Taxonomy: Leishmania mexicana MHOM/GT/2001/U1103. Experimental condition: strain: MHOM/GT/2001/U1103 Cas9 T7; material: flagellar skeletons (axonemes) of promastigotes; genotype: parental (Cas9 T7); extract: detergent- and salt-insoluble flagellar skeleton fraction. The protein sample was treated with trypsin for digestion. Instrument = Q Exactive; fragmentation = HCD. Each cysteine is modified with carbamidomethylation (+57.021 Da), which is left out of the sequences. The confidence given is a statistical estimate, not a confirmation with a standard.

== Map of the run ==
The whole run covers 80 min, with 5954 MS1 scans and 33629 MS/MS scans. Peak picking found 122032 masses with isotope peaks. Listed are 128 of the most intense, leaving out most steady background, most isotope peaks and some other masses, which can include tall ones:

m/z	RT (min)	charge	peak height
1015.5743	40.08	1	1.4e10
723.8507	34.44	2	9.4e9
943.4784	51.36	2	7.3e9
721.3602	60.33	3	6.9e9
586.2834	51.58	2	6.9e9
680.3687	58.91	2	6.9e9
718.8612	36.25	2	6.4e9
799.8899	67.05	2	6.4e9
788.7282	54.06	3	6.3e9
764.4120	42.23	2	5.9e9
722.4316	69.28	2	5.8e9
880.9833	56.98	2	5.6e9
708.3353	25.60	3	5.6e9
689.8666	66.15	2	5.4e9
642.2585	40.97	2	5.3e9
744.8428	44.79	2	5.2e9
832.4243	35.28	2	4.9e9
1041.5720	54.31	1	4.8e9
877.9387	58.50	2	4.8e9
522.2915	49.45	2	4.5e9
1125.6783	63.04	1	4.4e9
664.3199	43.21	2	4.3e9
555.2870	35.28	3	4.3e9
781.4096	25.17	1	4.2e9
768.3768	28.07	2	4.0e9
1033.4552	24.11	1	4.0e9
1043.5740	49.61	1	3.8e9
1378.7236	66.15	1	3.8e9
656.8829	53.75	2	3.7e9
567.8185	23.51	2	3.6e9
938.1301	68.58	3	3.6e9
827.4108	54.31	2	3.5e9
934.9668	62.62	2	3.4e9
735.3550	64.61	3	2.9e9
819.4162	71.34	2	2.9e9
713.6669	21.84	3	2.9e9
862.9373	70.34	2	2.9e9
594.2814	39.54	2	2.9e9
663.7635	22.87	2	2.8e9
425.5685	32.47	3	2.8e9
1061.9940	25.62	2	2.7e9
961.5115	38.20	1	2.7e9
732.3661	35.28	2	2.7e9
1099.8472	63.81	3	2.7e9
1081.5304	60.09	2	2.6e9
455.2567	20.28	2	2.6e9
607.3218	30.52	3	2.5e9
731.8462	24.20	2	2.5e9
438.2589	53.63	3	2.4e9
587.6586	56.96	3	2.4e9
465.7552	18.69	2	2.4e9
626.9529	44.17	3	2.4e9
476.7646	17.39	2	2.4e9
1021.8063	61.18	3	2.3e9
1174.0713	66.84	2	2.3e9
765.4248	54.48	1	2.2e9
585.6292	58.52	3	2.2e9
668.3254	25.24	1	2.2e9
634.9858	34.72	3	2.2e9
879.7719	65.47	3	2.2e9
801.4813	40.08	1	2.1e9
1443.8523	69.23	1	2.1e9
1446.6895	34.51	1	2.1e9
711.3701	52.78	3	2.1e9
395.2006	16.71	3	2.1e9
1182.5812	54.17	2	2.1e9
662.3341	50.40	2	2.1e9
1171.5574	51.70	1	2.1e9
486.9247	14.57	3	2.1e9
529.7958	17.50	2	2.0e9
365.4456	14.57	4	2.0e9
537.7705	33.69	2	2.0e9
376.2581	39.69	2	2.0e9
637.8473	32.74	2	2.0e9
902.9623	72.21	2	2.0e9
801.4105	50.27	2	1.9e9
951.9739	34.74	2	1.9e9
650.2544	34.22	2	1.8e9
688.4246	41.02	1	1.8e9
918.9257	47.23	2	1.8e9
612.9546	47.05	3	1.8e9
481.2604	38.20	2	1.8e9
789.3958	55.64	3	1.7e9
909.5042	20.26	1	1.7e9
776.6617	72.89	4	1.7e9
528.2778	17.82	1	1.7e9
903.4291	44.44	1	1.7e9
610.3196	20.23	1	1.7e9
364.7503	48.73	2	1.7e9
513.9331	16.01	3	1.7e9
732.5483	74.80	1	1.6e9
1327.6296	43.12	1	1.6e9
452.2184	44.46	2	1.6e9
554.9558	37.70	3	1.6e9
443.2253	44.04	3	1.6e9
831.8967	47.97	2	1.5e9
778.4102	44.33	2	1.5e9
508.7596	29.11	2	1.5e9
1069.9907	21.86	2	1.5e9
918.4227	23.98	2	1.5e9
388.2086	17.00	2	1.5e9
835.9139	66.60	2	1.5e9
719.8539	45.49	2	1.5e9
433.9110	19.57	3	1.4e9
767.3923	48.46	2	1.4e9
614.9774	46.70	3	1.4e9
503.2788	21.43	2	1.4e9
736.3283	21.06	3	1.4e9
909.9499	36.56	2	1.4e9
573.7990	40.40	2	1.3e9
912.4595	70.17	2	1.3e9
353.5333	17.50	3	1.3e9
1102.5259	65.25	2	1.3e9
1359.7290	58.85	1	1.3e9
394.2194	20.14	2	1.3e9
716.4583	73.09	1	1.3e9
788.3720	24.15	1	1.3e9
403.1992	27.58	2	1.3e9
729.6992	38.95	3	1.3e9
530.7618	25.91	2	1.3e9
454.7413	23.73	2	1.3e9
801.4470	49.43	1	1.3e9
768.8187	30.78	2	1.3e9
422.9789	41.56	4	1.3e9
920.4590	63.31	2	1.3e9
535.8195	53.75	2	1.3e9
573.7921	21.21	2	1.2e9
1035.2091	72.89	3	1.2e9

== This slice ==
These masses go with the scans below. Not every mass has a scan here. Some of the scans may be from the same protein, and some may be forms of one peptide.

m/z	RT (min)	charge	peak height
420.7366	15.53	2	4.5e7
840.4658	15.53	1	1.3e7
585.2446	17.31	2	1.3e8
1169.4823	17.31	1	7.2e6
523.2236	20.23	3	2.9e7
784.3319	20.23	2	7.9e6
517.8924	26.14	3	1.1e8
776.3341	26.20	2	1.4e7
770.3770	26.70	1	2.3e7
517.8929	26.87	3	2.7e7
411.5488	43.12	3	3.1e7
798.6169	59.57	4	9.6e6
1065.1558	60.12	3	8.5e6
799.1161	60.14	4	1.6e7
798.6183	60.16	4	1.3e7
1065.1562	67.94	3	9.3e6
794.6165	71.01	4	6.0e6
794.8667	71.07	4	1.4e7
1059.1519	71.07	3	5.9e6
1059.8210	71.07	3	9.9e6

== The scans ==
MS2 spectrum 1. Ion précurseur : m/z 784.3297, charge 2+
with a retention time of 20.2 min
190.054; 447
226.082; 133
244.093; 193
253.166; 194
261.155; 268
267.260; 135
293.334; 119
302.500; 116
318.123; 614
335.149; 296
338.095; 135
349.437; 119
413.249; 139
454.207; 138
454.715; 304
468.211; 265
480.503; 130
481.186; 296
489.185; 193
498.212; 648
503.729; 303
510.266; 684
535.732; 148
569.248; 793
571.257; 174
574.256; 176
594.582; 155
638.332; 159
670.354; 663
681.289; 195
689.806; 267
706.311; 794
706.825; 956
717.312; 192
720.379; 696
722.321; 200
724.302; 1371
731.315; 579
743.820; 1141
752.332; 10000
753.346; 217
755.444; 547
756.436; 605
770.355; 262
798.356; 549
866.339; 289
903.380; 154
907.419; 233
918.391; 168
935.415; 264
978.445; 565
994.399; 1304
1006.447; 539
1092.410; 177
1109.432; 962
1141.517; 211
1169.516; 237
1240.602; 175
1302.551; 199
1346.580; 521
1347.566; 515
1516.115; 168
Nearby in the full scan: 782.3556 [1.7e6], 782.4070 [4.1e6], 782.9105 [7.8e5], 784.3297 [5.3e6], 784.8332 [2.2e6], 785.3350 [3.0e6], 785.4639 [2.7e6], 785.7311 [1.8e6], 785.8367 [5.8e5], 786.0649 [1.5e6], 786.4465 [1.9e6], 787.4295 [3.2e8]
Peptide: (ac)-M(ox)IRDQCHAYCR (0.99)
Source protein: Uncharacterized protein (LMXM_31_0350, E9B2F6)
Fragment ions: 190.054 (b1+), 318.123 (y2-NH3+), 335.149 (y2+), 481.186 (y3-NH3+), 489.185 (y7-NH3++), 498.212 (y3+), 510.266 (b4-CH4SO+), 535.732 (b8++), 569.248 (y4+), 574.256 (b4+), 681.289 (y10-NH3++), 689.806 (y10++), 706.311 (y5+), 752.332 (p-CH4SO++), 798.356 (b6-CH4SO+), 866.339 (y6+), 935.415 (b7-CH4SO+), 994.399 (y7+), 1006.447 (b8-CH4SO+), 1092.410 (y8-NH3+), 1109.432 (y8+), 1169.516 (b9-CH4SO+)

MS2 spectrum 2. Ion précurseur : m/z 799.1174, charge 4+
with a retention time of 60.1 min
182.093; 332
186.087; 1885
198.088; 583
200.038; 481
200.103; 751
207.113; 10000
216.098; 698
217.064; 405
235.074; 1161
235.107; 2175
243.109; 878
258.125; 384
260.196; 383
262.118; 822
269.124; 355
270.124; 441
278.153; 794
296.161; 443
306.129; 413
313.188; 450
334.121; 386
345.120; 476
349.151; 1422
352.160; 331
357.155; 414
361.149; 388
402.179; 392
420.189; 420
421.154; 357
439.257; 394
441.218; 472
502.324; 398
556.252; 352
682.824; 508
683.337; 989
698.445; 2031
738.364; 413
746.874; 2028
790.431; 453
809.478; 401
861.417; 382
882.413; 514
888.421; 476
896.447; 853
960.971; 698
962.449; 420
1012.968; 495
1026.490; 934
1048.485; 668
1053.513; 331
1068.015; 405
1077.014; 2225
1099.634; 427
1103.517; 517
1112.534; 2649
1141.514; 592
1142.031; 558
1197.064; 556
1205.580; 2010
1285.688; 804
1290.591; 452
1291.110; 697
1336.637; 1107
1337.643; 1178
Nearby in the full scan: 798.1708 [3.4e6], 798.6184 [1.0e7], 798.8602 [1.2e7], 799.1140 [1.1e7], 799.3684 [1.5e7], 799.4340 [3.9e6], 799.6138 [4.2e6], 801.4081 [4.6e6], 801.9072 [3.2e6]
Peptide: SFNAGASM(ox)WATMEALDRPGMPRDELYMK via the M+2 peak (0.98)
Source protein: Uncharacterized protein (LMXM_31_0350, E9B2F6)
Fragment ions: 186.087 (int. NA), 198.088 (int. GAS-H2O), 200.103 (int. AGA), 207.113 (a2+), 216.098 (int. GAS), 217.064 (int. SM(ox)-H2O), 235.074 (int. SM(ox)), 235.107 (b2+), 243.109 (int. NAG), 258.125 (int. WA), 262.118 (int. FN), 278.153 (y2+), 306.129 (int. M(ox)W-CO), 334.121 (int. M(ox)W), 349.151 (b3+), 402.179 (b4-H2O+), 420.189 (b4+), 421.154 (int. SM(ox)W), 441.218 (y3+), 683.337 (y5+), 738.364 (y12-NH3++), 746.874 (y12++), 896.447 (y15++), 960.971 (y16++), 1026.490 (y17++), 1068.015 (y18-H2O++), 1077.014 (y18++), 1103.517 (y19-H2O++), 1112.534 (y19++), 1197.064 (y20-NH3++), 1205.580 (y20++), 1336.637 (y11+), 1337.643 (y11+ M+1)

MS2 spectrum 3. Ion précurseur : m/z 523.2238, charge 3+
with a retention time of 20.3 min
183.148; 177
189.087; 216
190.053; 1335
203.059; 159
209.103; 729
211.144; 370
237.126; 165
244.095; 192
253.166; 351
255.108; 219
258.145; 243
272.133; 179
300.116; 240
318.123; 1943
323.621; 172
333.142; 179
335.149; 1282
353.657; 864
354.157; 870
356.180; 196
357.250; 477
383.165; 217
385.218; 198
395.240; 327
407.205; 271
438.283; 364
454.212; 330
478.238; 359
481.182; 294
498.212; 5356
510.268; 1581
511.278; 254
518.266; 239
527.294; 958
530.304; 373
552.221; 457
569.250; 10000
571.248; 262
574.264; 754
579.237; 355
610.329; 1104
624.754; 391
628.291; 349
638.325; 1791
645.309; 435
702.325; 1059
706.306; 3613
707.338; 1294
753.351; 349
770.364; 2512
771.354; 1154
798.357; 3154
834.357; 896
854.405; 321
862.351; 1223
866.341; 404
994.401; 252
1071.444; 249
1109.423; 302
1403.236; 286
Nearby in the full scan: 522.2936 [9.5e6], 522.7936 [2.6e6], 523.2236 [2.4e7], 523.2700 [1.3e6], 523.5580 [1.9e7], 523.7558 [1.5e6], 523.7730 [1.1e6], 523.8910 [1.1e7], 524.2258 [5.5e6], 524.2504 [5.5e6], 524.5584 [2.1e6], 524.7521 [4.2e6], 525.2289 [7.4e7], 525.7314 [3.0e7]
Same neutral mass as scan 1, at another charge and at about the same time. The peaks in common include scan 1's b4+, y2+, y3+, y4+, y5+, y6+, y7+ and y8+.
Peptide: (ac)-M(ox)IRDQCHAYCR (0.99)
Source protein: Uncharacterized protein (LMXM_31_0350, E9B2F6)
Fragment ions: 190.053 (b1+), 209.103 (int. HA), 244.095 (int. DQ), 272.133 (int. RD), 318.123 (y2-NH3+), 335.149 (y2+), 353.657 (y5++), 385.218 (int. IRD), 395.240 (b3-CH4SO+), 481.182 (y3-NH3+), 498.212 (y3+), 510.268 (b4-CH4SO+), 552.221 (y4-NH3+), 569.250 (y4+), 574.264 (b4+), 624.754 (y9-NH3++), 638.325 (b5-CH4SO+), 702.325 (b5+), 706.306 (y5+), 798.357 (b6-CH4SO+), 834.357 (a6+), 862.351 (b6+), 866.341 (y6+), 994.401 (y7+), 1109.423 (y8+)

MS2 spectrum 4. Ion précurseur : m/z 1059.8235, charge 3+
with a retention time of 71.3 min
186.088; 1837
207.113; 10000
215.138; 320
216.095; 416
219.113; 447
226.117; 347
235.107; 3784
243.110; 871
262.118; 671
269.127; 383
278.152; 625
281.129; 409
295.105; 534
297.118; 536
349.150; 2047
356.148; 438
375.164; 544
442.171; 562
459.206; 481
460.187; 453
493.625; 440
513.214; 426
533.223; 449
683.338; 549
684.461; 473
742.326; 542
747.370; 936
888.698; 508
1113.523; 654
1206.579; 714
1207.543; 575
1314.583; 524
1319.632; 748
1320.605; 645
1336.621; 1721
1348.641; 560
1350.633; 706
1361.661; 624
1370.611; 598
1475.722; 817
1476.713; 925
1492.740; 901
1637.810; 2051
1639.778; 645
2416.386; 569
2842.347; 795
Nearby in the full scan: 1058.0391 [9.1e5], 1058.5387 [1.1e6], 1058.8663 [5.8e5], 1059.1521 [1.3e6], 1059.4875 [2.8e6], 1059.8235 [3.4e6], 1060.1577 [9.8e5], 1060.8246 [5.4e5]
Peptide: SFNAGASMWATMEALDRPGMPRDELYMK via the M+2 peak (0.90)
Source protein: Uncharacterized protein (LMXM_31_0350, E9B2F6)
Fragment ions: 186.088 (int. NA), 207.113 (a2+), 216.095 (int. GAS), 235.107 (b2+), 243.110 (int. NAG), 262.118 (int. FN), 278.152 (y2+), 349.150 (b3+), 459.206 (b5-H2O+), 460.187 (b5-NH3+), 683.338 (y5+), 1314.583 (y22++), 1319.632 (y11-NH3+), 1336.621 (y11+), 1475.722 (y12-NH3+), 1476.713 (y12-NH3+ M+1), 1492.740 (y12+)

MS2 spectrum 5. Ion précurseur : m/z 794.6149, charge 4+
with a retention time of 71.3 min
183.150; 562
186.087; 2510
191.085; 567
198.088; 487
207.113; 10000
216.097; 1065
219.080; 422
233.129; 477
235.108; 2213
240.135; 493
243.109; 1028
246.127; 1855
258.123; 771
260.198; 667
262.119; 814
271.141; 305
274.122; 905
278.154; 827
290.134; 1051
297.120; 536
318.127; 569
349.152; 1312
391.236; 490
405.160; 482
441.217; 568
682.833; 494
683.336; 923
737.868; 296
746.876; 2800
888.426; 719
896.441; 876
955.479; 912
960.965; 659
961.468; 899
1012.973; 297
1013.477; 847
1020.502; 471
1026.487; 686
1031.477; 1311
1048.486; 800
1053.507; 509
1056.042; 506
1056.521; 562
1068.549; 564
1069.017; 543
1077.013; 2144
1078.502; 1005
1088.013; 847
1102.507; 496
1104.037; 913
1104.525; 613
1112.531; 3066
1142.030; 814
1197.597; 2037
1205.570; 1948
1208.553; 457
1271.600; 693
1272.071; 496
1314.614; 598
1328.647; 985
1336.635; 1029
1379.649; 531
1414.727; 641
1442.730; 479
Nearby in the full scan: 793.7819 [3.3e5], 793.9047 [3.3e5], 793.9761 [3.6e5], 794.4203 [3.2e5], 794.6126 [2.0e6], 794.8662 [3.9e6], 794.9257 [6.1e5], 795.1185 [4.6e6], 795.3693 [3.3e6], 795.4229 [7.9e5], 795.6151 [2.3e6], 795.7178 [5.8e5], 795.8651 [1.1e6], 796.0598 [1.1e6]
Peptide: SFNAGASMWATMEALDRPGMPRDELYMK (0.99)
Source protein: Uncharacterized protein (LMXM_31_0350, E9B2F6)
Fragment ions: 186.087 (int. NA), 191.085 (int. SM-CO), 198.088 (int. GAS-H2O), 207.113 (a2+), 216.097 (int. GAS), 219.080 (int. SM), 235.108 (b2+), 243.109 (int. NAG), 258.123 (int. WA), 262.119 (int. FN), 278.154 (y2+), 290.134 (int. MW-CO), 318.127 (int. MW), 349.152 (b3+), 405.160 (int. SMW), 441.217 (y3+), 683.336 (y5+), 737.868 (y12-H2O++), 746.876 (y12++), 896.441 (y15++), 960.965 (y16++), 961.468 (y16++ M+1), 1026.487 (y17++), 1077.013 (y18++), 1102.507 (b21-H2O++), 1104.037 (y19-NH3++), 1112.531 (y19++), 1205.570 (y20++), 1314.614 (y22++), 1336.635 (y11+)

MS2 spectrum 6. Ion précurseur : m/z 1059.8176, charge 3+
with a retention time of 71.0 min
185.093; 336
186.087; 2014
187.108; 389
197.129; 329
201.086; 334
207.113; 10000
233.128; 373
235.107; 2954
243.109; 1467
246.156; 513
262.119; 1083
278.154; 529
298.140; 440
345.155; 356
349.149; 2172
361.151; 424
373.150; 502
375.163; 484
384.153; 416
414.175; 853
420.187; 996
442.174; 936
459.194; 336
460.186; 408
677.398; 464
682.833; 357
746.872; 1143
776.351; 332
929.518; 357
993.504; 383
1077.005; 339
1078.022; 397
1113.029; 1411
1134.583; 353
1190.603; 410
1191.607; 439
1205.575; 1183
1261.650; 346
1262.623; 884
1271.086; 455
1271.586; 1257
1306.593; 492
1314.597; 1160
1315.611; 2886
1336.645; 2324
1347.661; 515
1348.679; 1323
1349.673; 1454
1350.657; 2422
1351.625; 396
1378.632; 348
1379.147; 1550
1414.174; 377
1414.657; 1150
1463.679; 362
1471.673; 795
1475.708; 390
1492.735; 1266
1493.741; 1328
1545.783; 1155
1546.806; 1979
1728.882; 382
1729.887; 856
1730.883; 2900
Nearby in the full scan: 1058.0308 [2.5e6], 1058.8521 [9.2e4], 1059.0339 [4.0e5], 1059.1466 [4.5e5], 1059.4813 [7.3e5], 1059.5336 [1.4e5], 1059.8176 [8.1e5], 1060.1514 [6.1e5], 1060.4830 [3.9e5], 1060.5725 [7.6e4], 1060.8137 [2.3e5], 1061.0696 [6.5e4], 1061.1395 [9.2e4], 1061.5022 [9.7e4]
Peptide: SFNAGASMWATMEALDRPGMPRDELYMK via the M+2 peak (0.85); else another sequence or form (0.15)
Source protein: Uncharacterized protein (LMXM_31_0350, E9B2F6)
Fragment ions: 207.113 (a2+), 235.107 (b2+), 243.109 (int. NAG), 278.154 (y2+), 349.149 (b3+), 420.187 (b4+), 459.194 (b5-H2O+), 460.186 (b5-NH3+), 746.872 (y12++), 1077.005 (y18++), 1205.575 (y20++), 1271.086 (y21++), 1271.586 (y21++ M+1), 1314.597 (y22++), 1336.645 (y11+), 1378.632 (y24++), 1475.708 (y12-NH3+), 1492.735 (y12+), 1493.741 (y12+ M+1)

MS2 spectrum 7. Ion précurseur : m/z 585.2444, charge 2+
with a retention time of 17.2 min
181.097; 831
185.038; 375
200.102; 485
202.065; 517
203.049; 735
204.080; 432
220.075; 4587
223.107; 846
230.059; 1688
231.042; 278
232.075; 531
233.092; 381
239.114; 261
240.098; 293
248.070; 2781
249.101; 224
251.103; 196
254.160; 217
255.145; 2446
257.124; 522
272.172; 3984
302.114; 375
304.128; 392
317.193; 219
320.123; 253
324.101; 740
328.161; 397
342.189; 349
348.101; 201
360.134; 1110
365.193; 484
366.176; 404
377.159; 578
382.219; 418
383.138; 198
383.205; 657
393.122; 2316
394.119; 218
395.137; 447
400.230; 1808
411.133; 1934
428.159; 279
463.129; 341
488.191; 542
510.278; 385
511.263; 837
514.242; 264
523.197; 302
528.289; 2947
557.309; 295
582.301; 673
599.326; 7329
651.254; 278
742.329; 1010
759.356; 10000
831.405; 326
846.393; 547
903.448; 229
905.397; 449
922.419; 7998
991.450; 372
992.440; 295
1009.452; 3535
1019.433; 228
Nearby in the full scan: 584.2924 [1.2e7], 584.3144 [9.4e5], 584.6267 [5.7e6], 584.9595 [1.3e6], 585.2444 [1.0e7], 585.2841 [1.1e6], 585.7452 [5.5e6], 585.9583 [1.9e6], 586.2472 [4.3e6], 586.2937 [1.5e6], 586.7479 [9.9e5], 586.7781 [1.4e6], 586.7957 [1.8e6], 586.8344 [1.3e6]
Peptide: CSYCAQQPR (0.99)
Source protein: Uncharacterized protein (LMXM_31_0350, E9B2F6)
Fragment ions: 200.102 (int. AQ), 204.080 (int. CA-CO), 220.075 (a2+), 223.107 (int. SY-CO), 230.059 (b2-H2O+), 232.075 (int. CA), 233.092 (int. SY-H2O), 248.070 (b2+), 251.103 (int. SY), 254.160 (y2-H2O+), 255.145 (y2-NH3+), 257.124 (int. QQ), 272.172 (y2+), 324.101 (int. YC), 328.161 (int. AQQ), 360.134 (int. CAQ), 382.219 (y3-H2O+), 383.138 (a3+), 383.205 (y3-NH3+), 393.122 (b3-H2O+), 395.137 (int. YCA), 400.230 (y3+), 411.133 (b3+), 488.191 (int. CAQQ), 510.278 (y4-H2O+), 511.263 (y4-NH3+), 523.197 (int. YCAQ), 528.289 (y4+), 582.301 (y5-NH3+), 599.326 (y5+), 742.329 (y6-NH3+), 759.356 (y6+), 905.397 (y7-NH3+), 922.419 (y7+), 991.450 (y8-H2O+), 1009.452 (y8+)

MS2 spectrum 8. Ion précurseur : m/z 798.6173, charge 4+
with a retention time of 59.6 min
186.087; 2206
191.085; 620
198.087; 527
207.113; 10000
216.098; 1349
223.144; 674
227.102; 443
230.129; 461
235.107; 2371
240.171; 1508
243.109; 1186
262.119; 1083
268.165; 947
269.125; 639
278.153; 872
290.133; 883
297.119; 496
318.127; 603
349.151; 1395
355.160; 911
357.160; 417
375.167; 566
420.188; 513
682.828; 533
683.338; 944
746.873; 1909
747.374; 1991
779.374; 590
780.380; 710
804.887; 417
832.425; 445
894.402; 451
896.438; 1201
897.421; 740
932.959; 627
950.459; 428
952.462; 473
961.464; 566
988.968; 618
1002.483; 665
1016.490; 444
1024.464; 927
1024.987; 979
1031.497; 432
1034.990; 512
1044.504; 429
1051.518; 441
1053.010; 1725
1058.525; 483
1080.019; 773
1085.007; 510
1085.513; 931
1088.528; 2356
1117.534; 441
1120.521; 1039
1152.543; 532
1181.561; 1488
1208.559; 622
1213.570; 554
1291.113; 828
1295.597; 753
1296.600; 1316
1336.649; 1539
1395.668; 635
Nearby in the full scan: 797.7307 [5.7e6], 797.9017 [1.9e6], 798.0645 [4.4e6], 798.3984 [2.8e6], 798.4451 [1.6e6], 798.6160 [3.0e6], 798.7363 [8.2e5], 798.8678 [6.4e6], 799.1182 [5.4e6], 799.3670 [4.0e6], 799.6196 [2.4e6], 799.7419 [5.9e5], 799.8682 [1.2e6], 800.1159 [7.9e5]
Compared with scan 5, this peptide measures about 16.01 Da heavier. The peaks in common include scan 5's b2+, b3+, y2+, y5+, y11+, y12++ and y15++. Moved by the same mass, divided by the ion's charge: that scan's y18++ to 1085.007, y19++ to 1120.521, y20++ to 1213.570.
Peptide: SFNAGASMWATM(ox)EALDRPGMPRDELYMK (0.90)
Source protein: Uncharacterized protein (LMXM_31_0350, E9B2F6)
Fragment ions: 198.087 (int. GAS-H2O), 207.113 (a2+), 216.098 (int. GAS), 235.107 (b2+), 243.109 (int. NAG), 278.153 (y2+), 349.151 (b3+), 420.188 (b4+), 683.338 (y5+), 746.873 (y12++), 747.374 (y12++ M+1), 896.438 (y15++), 952.462 (y16-NH3++), 1051.518 (y8+), 1053.010 (y18-CH4SO++), 1085.007 (y18++), 1085.513 (y18++ M+1), 1088.528 (y19-CH4SO++), 1120.521 (y19++), 1181.561 (y20-CH4SO++), 1213.570 (y20++), 1336.649 (y11+)

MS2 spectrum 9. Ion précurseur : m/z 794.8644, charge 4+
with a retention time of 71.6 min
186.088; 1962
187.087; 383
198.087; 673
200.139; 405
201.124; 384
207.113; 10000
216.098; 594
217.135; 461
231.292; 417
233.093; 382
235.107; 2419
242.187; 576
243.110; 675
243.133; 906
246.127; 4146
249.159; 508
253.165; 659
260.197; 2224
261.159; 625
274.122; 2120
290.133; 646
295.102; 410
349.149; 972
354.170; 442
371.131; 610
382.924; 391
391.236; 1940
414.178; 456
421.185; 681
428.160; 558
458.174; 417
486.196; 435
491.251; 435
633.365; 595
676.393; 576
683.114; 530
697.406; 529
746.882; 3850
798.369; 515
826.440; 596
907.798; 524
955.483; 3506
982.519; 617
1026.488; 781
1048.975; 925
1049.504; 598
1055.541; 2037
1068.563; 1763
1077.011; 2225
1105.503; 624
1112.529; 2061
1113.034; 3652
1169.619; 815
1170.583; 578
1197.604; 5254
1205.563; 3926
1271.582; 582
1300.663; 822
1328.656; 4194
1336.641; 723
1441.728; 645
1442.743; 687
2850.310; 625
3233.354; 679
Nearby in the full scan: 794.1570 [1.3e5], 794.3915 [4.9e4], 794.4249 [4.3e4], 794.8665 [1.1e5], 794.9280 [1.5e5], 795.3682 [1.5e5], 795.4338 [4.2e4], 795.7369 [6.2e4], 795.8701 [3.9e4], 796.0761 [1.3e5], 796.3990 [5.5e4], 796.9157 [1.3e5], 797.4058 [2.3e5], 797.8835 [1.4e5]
Peptide: SFNAGASMWATMEALDRPGMPRDELYMK via the M+1 peak (0.75); else SFN(deam)AGASMWATMEALDRPGMPRDELYMK (0.15)
The extra dalton could be deamidation or an isotope peak.
Source protein: Uncharacterized protein (LMXM_31_0350, E9B2F6)
Fragment ions (top candidate): 198.087 (int. GAS-H2O), 207.113 (a2+), 216.098 (int. GAS), 235.107 (b2+), 243.110 (int. NAG), 349.149 (b3+), 798.369 (y6+), 1026.488 (y17++), 1077.011 (y18++), 1112.529 (y19++), 1113.034 (y19++ M+1), 1205.563 (y20++), 1336.641 (y11+)

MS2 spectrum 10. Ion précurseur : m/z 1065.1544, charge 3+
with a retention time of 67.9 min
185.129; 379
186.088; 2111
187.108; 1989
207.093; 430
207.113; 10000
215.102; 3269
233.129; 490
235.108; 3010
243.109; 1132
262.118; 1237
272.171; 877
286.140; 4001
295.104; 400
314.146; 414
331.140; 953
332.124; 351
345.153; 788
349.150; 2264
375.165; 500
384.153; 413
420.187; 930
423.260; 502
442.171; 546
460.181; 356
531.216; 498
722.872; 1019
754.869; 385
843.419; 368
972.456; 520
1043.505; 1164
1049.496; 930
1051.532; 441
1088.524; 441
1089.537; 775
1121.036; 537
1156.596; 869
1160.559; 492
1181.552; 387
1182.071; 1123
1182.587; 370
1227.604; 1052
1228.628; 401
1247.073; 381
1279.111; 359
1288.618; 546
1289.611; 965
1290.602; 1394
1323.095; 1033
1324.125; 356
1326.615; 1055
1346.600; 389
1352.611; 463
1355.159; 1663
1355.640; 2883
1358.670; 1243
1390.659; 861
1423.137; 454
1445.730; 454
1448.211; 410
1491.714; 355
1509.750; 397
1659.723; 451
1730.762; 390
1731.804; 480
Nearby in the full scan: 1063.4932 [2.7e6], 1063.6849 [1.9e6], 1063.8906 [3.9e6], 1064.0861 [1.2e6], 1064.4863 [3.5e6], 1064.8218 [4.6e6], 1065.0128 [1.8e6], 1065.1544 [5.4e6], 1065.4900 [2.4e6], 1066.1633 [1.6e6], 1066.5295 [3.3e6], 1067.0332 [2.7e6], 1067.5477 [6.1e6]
Peptide: SFNAGASMWATMEALDRPGM(ox)PRDELYMK via the M+2 peak (0.65); else SFNAGASMWATMEALDRPGMPRDELYM(ox)K via the M+2 peak (0.20); else another sequence or form (0.15)
These differ only in where the modification sits.
Source protein: Uncharacterized protein (LMXM_31_0350, E9B2F6)
Fragment ions (top candidate): 207.113 (a2+), 235.108 (b2+), 243.109 (int. NAG), 314.146 (int. NAGA), 331.140 (b3-H2O+), 332.124 (b3-NH3+), 349.150 (b3+), 420.187 (b4+), 460.181 (b5-NH3+), 531.216 (b6-NH3+), 722.872 (y12-CH4SO++), 754.869 (y12++), 1051.532 (y8+), 1491.714 (y12-NH3+)

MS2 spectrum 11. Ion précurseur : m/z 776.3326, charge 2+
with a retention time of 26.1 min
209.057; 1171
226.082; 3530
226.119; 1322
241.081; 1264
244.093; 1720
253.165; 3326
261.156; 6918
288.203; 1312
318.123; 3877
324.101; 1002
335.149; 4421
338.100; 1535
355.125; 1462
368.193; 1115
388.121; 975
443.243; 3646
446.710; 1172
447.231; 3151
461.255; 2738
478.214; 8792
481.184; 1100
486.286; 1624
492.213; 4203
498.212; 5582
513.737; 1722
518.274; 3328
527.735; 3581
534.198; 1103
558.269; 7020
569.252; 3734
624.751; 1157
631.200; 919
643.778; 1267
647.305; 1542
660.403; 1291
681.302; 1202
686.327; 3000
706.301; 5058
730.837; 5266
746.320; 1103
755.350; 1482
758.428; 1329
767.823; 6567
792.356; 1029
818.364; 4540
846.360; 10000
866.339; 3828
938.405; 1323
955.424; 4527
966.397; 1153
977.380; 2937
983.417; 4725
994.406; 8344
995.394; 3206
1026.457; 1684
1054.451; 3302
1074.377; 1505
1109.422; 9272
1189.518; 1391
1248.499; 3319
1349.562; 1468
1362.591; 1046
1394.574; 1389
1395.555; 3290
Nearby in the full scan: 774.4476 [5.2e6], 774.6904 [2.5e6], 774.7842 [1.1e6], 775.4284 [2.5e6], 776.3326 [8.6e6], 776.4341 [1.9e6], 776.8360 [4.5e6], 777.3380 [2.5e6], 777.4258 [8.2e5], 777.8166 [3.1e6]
Against scan 1, this peptide measures about 15.99 Da lighter. Shared peaks include that scan's y2+, y3+, y4+, y5+, y6+, y7+ and y8+. Shifted by that mass, divided by the ion's charge: that scan's b4+ to 558.269, b8++ to 527.735.
Peptide: (ac)-MIRDQCHAYCR (0.99)
Source protein: Uncharacterized protein (LMXM_31_0350, E9B2F6)
Fragment ions: 244.093 (int. DQ), 318.123 (y2-NH3+), 324.101 (int. YC), 335.149 (y2+), 443.243 (b3+), 481.184 (y3-NH3+), 492.213 (b7++), 498.212 (y3+), 527.735 (b8++), 558.269 (b4+), 569.252 (y4+), 624.751 (y9-NH3++), 686.327 (b5+), 706.301 (y5+), 767.823 (p-NH3++), 818.364 (a6+), 846.360 (b6+), 866.339 (y6+), 955.424 (a7+), 966.397 (b7-NH3+), 983.417 (b7+), 994.406 (y7+), 1026.457 (a8+), 1054.451 (b8+), 1109.422 (y8+), 1248.499 (y9-NH3+)

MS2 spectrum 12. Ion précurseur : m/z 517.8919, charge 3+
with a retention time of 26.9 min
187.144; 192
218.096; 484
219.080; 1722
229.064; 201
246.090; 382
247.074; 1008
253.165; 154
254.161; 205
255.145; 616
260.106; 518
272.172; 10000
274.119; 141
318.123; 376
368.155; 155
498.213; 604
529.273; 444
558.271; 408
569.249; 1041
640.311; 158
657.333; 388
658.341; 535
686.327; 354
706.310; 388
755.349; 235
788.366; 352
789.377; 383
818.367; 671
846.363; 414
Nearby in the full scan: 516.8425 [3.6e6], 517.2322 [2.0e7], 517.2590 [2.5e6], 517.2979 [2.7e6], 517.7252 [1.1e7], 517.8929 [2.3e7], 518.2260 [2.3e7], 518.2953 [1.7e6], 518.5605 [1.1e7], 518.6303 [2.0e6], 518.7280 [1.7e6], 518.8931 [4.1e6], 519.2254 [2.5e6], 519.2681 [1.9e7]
The same neutral mass as scan 11, at another charge. The peaks in common include that scan's b4+, b5+, b6+, y3+, y4+ and y5+.
Peptide: (ac)-MIRDQCHAYCR (0.99)
Source protein: Uncharacterized protein (LMXM_31_0350, E9B2F6)
Fragment ions: 318.123 (y2-NH3+), 498.213 (y3+), 558.271 (b4+), 569.249 (y4+), 686.327 (b5+), 706.310 (y5+), 818.367 (a6+), 846.363 (b6+)

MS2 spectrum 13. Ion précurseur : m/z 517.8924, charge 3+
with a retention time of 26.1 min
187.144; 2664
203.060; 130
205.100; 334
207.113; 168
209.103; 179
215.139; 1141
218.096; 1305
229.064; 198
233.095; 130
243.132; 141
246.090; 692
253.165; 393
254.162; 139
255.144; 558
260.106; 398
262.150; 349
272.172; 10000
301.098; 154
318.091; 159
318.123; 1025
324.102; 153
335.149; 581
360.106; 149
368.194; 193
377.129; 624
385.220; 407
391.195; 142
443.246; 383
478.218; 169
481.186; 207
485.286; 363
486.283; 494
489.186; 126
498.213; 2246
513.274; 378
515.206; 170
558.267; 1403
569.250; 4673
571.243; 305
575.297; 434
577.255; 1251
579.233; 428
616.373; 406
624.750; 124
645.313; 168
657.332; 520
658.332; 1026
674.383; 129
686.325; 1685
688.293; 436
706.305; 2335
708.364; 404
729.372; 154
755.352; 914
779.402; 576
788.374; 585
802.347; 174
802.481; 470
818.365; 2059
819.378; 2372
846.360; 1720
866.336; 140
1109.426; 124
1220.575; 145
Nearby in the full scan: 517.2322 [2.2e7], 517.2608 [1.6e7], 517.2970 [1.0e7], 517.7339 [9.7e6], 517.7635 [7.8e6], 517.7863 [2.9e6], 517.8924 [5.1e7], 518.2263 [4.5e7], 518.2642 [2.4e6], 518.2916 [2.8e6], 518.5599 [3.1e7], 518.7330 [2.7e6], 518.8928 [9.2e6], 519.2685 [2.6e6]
The same precursor as scan 12. Shared peaks include that scan's b4+, b5+, b6+, y3+, y4+ and y5+.
Peptide: (ac)-MIRDQCHAYCR (0.99)
Source protein: Uncharacterized protein (LMXM_31_0350, E9B2F6)
Fragment ions: 318.123 (y2-NH3+), 335.149 (y2+), 385.220 (int. IRD), 443.246 (b3+), 481.186 (y3-NH3+), 489.186 (y7-NH3++), 498.213 (y3+), 513.274 (int. IRDQ), 558.267 (b4+), 569.250 (y4+), 624.750 (y9-NH3++), 658.332 (a5+), 686.325 (b5+), 706.305 (y5+), 818.365 (a6+), 846.360 (b6+), 866.336 (y6+), 1109.426 (y8+)

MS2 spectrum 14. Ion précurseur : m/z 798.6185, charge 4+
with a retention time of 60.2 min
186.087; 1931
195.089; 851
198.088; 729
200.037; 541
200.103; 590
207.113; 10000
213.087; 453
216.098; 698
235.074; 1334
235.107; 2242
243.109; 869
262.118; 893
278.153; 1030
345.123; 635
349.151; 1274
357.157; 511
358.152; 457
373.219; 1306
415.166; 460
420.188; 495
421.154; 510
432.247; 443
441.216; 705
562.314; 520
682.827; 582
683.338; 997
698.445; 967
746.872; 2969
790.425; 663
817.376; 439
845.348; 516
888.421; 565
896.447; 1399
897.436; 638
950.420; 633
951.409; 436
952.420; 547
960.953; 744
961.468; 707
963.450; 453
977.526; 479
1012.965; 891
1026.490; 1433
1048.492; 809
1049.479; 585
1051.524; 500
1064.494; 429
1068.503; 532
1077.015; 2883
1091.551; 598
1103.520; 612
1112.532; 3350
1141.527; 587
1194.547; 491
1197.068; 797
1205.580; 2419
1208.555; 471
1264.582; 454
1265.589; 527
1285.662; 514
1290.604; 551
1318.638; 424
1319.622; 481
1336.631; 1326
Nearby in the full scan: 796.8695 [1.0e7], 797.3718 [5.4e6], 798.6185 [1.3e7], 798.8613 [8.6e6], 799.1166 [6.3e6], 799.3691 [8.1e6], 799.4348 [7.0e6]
Same precursor as scan 8. A modification may sit on another residue here, which would move the fragments between the two sites. Shared peaks include that scan's b3+, b4+, y2+, y5+, y8+, y11+, y12++ and y15++.
Peptide: SFNAGASM(ox)WATMEALDRPGMPRDELYMK (0.99)
Source protein: Uncharacterized protein (LMXM_31_0350, E9B2F6)
Fragment ions: 186.087 (int. NA), 198.088 (int. GAS-H2O), 200.103 (int. AGA), 207.113 (a2+), 216.098 (int. GAS), 235.074 (int. SM(ox)), 235.107 (b2+), 243.109 (int. NAG), 262.118 (int. FN), 278.153 (y2+), 349.151 (b3+), 420.188 (b4+), 421.154 (int. SM(ox)W), 441.216 (y3+), 683.338 (y5+), 746.872 (y12++), 896.447 (y15++), 1026.490 (y17++), 1051.524 (y8+), 1068.503 (y18-NH3++), 1077.015 (y18++), 1103.520 (y19-H2O++), 1112.532 (y19++), 1197.068 (y20-NH3++), 1205.580 (y20++), 1318.638 (y11-H2O+), 1319.622 (y11-NH3+), 1336.631 (y11+)

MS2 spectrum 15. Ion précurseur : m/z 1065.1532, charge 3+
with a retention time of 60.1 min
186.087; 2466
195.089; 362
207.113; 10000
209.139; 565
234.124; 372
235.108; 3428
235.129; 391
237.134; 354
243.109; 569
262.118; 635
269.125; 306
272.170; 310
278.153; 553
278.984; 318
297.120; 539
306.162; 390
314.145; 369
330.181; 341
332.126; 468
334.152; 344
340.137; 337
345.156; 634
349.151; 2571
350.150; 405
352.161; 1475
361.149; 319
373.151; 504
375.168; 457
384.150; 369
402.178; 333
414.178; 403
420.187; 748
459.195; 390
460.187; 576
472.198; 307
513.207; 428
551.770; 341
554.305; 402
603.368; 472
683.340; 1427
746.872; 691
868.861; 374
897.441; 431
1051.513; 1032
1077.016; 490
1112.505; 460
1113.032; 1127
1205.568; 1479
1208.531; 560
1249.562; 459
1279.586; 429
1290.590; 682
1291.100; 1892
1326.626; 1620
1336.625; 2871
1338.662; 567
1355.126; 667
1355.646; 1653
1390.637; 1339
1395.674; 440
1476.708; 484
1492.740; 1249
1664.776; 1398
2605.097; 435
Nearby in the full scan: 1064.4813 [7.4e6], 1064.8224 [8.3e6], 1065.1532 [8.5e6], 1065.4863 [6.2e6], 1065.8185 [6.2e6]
Peptide: SFNAGASM(ox)WATMEALDRPGMPRDELYMK via the M+2 peak (0.90)
Source protein: Uncharacterized protein (LMXM_31_0350, E9B2F6)
Fragment ions: 186.087 (int. NA), 207.113 (a2+), 234.124 (int. FN-CO), 235.108 (b2+), 243.109 (int. NAG), 262.118 (int. FN), 278.153 (y2+), 314.145 (int. NAGA), 332.126 (b3-NH3+), 349.151 (b3+), 402.178 (b4-H2O+), 420.187 (b4+), 459.195 (b5-H2O+), 460.187 (b5-NH3+), 554.305 (y4+), 683.340 (y5+), 746.872 (y12++), 1051.513 (y8+), 1077.016 (y18++), 1205.568 (y20++), 1336.625 (y11+), 1492.740 (y12+)

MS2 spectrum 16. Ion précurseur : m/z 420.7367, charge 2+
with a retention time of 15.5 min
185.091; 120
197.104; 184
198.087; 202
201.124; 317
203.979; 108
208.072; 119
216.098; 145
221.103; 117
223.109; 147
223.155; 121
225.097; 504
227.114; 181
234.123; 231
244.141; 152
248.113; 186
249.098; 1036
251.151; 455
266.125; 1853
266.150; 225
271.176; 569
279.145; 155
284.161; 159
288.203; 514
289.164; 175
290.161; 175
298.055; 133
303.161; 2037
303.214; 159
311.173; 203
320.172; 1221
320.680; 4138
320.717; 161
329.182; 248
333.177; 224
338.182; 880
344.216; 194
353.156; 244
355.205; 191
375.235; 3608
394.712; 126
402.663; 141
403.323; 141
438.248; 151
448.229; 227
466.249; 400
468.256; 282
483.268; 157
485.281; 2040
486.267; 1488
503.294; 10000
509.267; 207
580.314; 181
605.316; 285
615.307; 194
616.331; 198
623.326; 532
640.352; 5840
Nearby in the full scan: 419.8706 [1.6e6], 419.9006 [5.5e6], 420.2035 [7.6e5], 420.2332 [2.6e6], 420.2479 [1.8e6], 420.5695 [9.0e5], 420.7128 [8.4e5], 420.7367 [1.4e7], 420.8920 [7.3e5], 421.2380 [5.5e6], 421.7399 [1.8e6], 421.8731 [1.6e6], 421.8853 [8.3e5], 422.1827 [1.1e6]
Peptide: SLHQSLR (0.99)
Source protein: Uncharacterized protein (LMXM_31_0350, E9B2F6)
Fragment ions: 198.087 (int. QS-H2O), 201.124 (b2+), 216.098 (int. QS), 223.155 (int. LH-CO), 251.151 (int. LH), 266.125 (int. HQ), 271.176 (y2-NH3+), 288.203 (y2+), 311.173 (int. QSL-H2O), 320.172 (b3-H2O+), 320.680 (y5++), 329.182 (int. QSL), 338.182 (b3+), 353.156 (int. HQS), 375.235 (y3+), 448.229 (b4-H2O+), 485.281 (y4-H2O+), 486.267 (y4-NH3+), 503.294 (y4+), 623.326 (y5-NH3+), 640.352 (y5+)

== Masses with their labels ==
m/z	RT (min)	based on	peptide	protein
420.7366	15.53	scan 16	SLHQSLR	Uncharacterized protein (E9B2F6)
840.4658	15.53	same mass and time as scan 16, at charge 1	SLHQSLR	Uncharacterized protein (E9B2F6)
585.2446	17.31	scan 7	CSYCAQQPR	Uncharacterized protein (E9B2F6)
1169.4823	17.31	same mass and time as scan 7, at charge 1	CSYCAQQPR	Uncharacterized protein (E9B2F6)
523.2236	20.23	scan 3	(ac)-M(ox)IRDQCHAYCR	Uncharacterized protein (E9B2F6)
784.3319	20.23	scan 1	(ac)-M(ox)IRDQCHAYCR	Uncharacterized protein (E9B2F6)
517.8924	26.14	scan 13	(ac)-MIRDQCHAYCR	Uncharacterized protein (E9B2F6)
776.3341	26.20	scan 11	(ac)-MIRDQCHAYCR	Uncharacterized protein (E9B2F6)
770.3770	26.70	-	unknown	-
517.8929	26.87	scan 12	(ac)-MIRDQCHAYCR	Uncharacterized protein (E9B2F6)
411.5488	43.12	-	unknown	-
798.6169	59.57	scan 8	SFNAGASMWATM(ox)EALDRPGMPRDELYMK	Uncharacterized protein (E9B2F6)
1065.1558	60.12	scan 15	SFNAGASM(ox)WATMEALDRPGMPRDELYMK via the M+2 peak	Uncharacterized protein (E9B2F6)
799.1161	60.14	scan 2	SFNAGASM(ox)WATMEALDRPGMPRDELYMK via the M+2 peak	Uncharacterized protein (E9B2F6)
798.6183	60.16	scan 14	SFNAGASM(ox)WATMEALDRPGMPRDELYMK	Uncharacterized protein (E9B2F6)
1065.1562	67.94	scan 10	SFNAGASMWATMEALDRPGM(ox)PRDELYMK via the M+2 peak (site uncertain)	Uncharacterized protein (E9B2F6)
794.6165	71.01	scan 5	SFNAGASMWATMEALDRPGMPRDELYMK	Uncharacterized protein (E9B2F6)
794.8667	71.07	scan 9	SFNAGASMWATMEALDRPGMPRDELYMK via the M+1 peak (uncertain)	Uncharacterized protein (E9B2F6)
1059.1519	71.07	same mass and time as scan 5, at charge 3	SFNAGASMWATMEALDRPGMPRDELYMK	Uncharacterized protein (E9B2F6)
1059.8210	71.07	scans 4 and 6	SFNAGASMWATMEALDRPGMPRDELYMK via the M+2 peak	Uncharacterized protein (E9B2F6)

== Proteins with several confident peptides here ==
- Scans 1, 2, 3, 4, 5, 6, 7, 8, 9, 10, 11, 12, 13, 14, 15 and 16: 4 peptides of Uncharacterized protein (LMXM_31_0350, E9B2F6). These scans cover residues 1-20 and 23-57 of its 467 residues.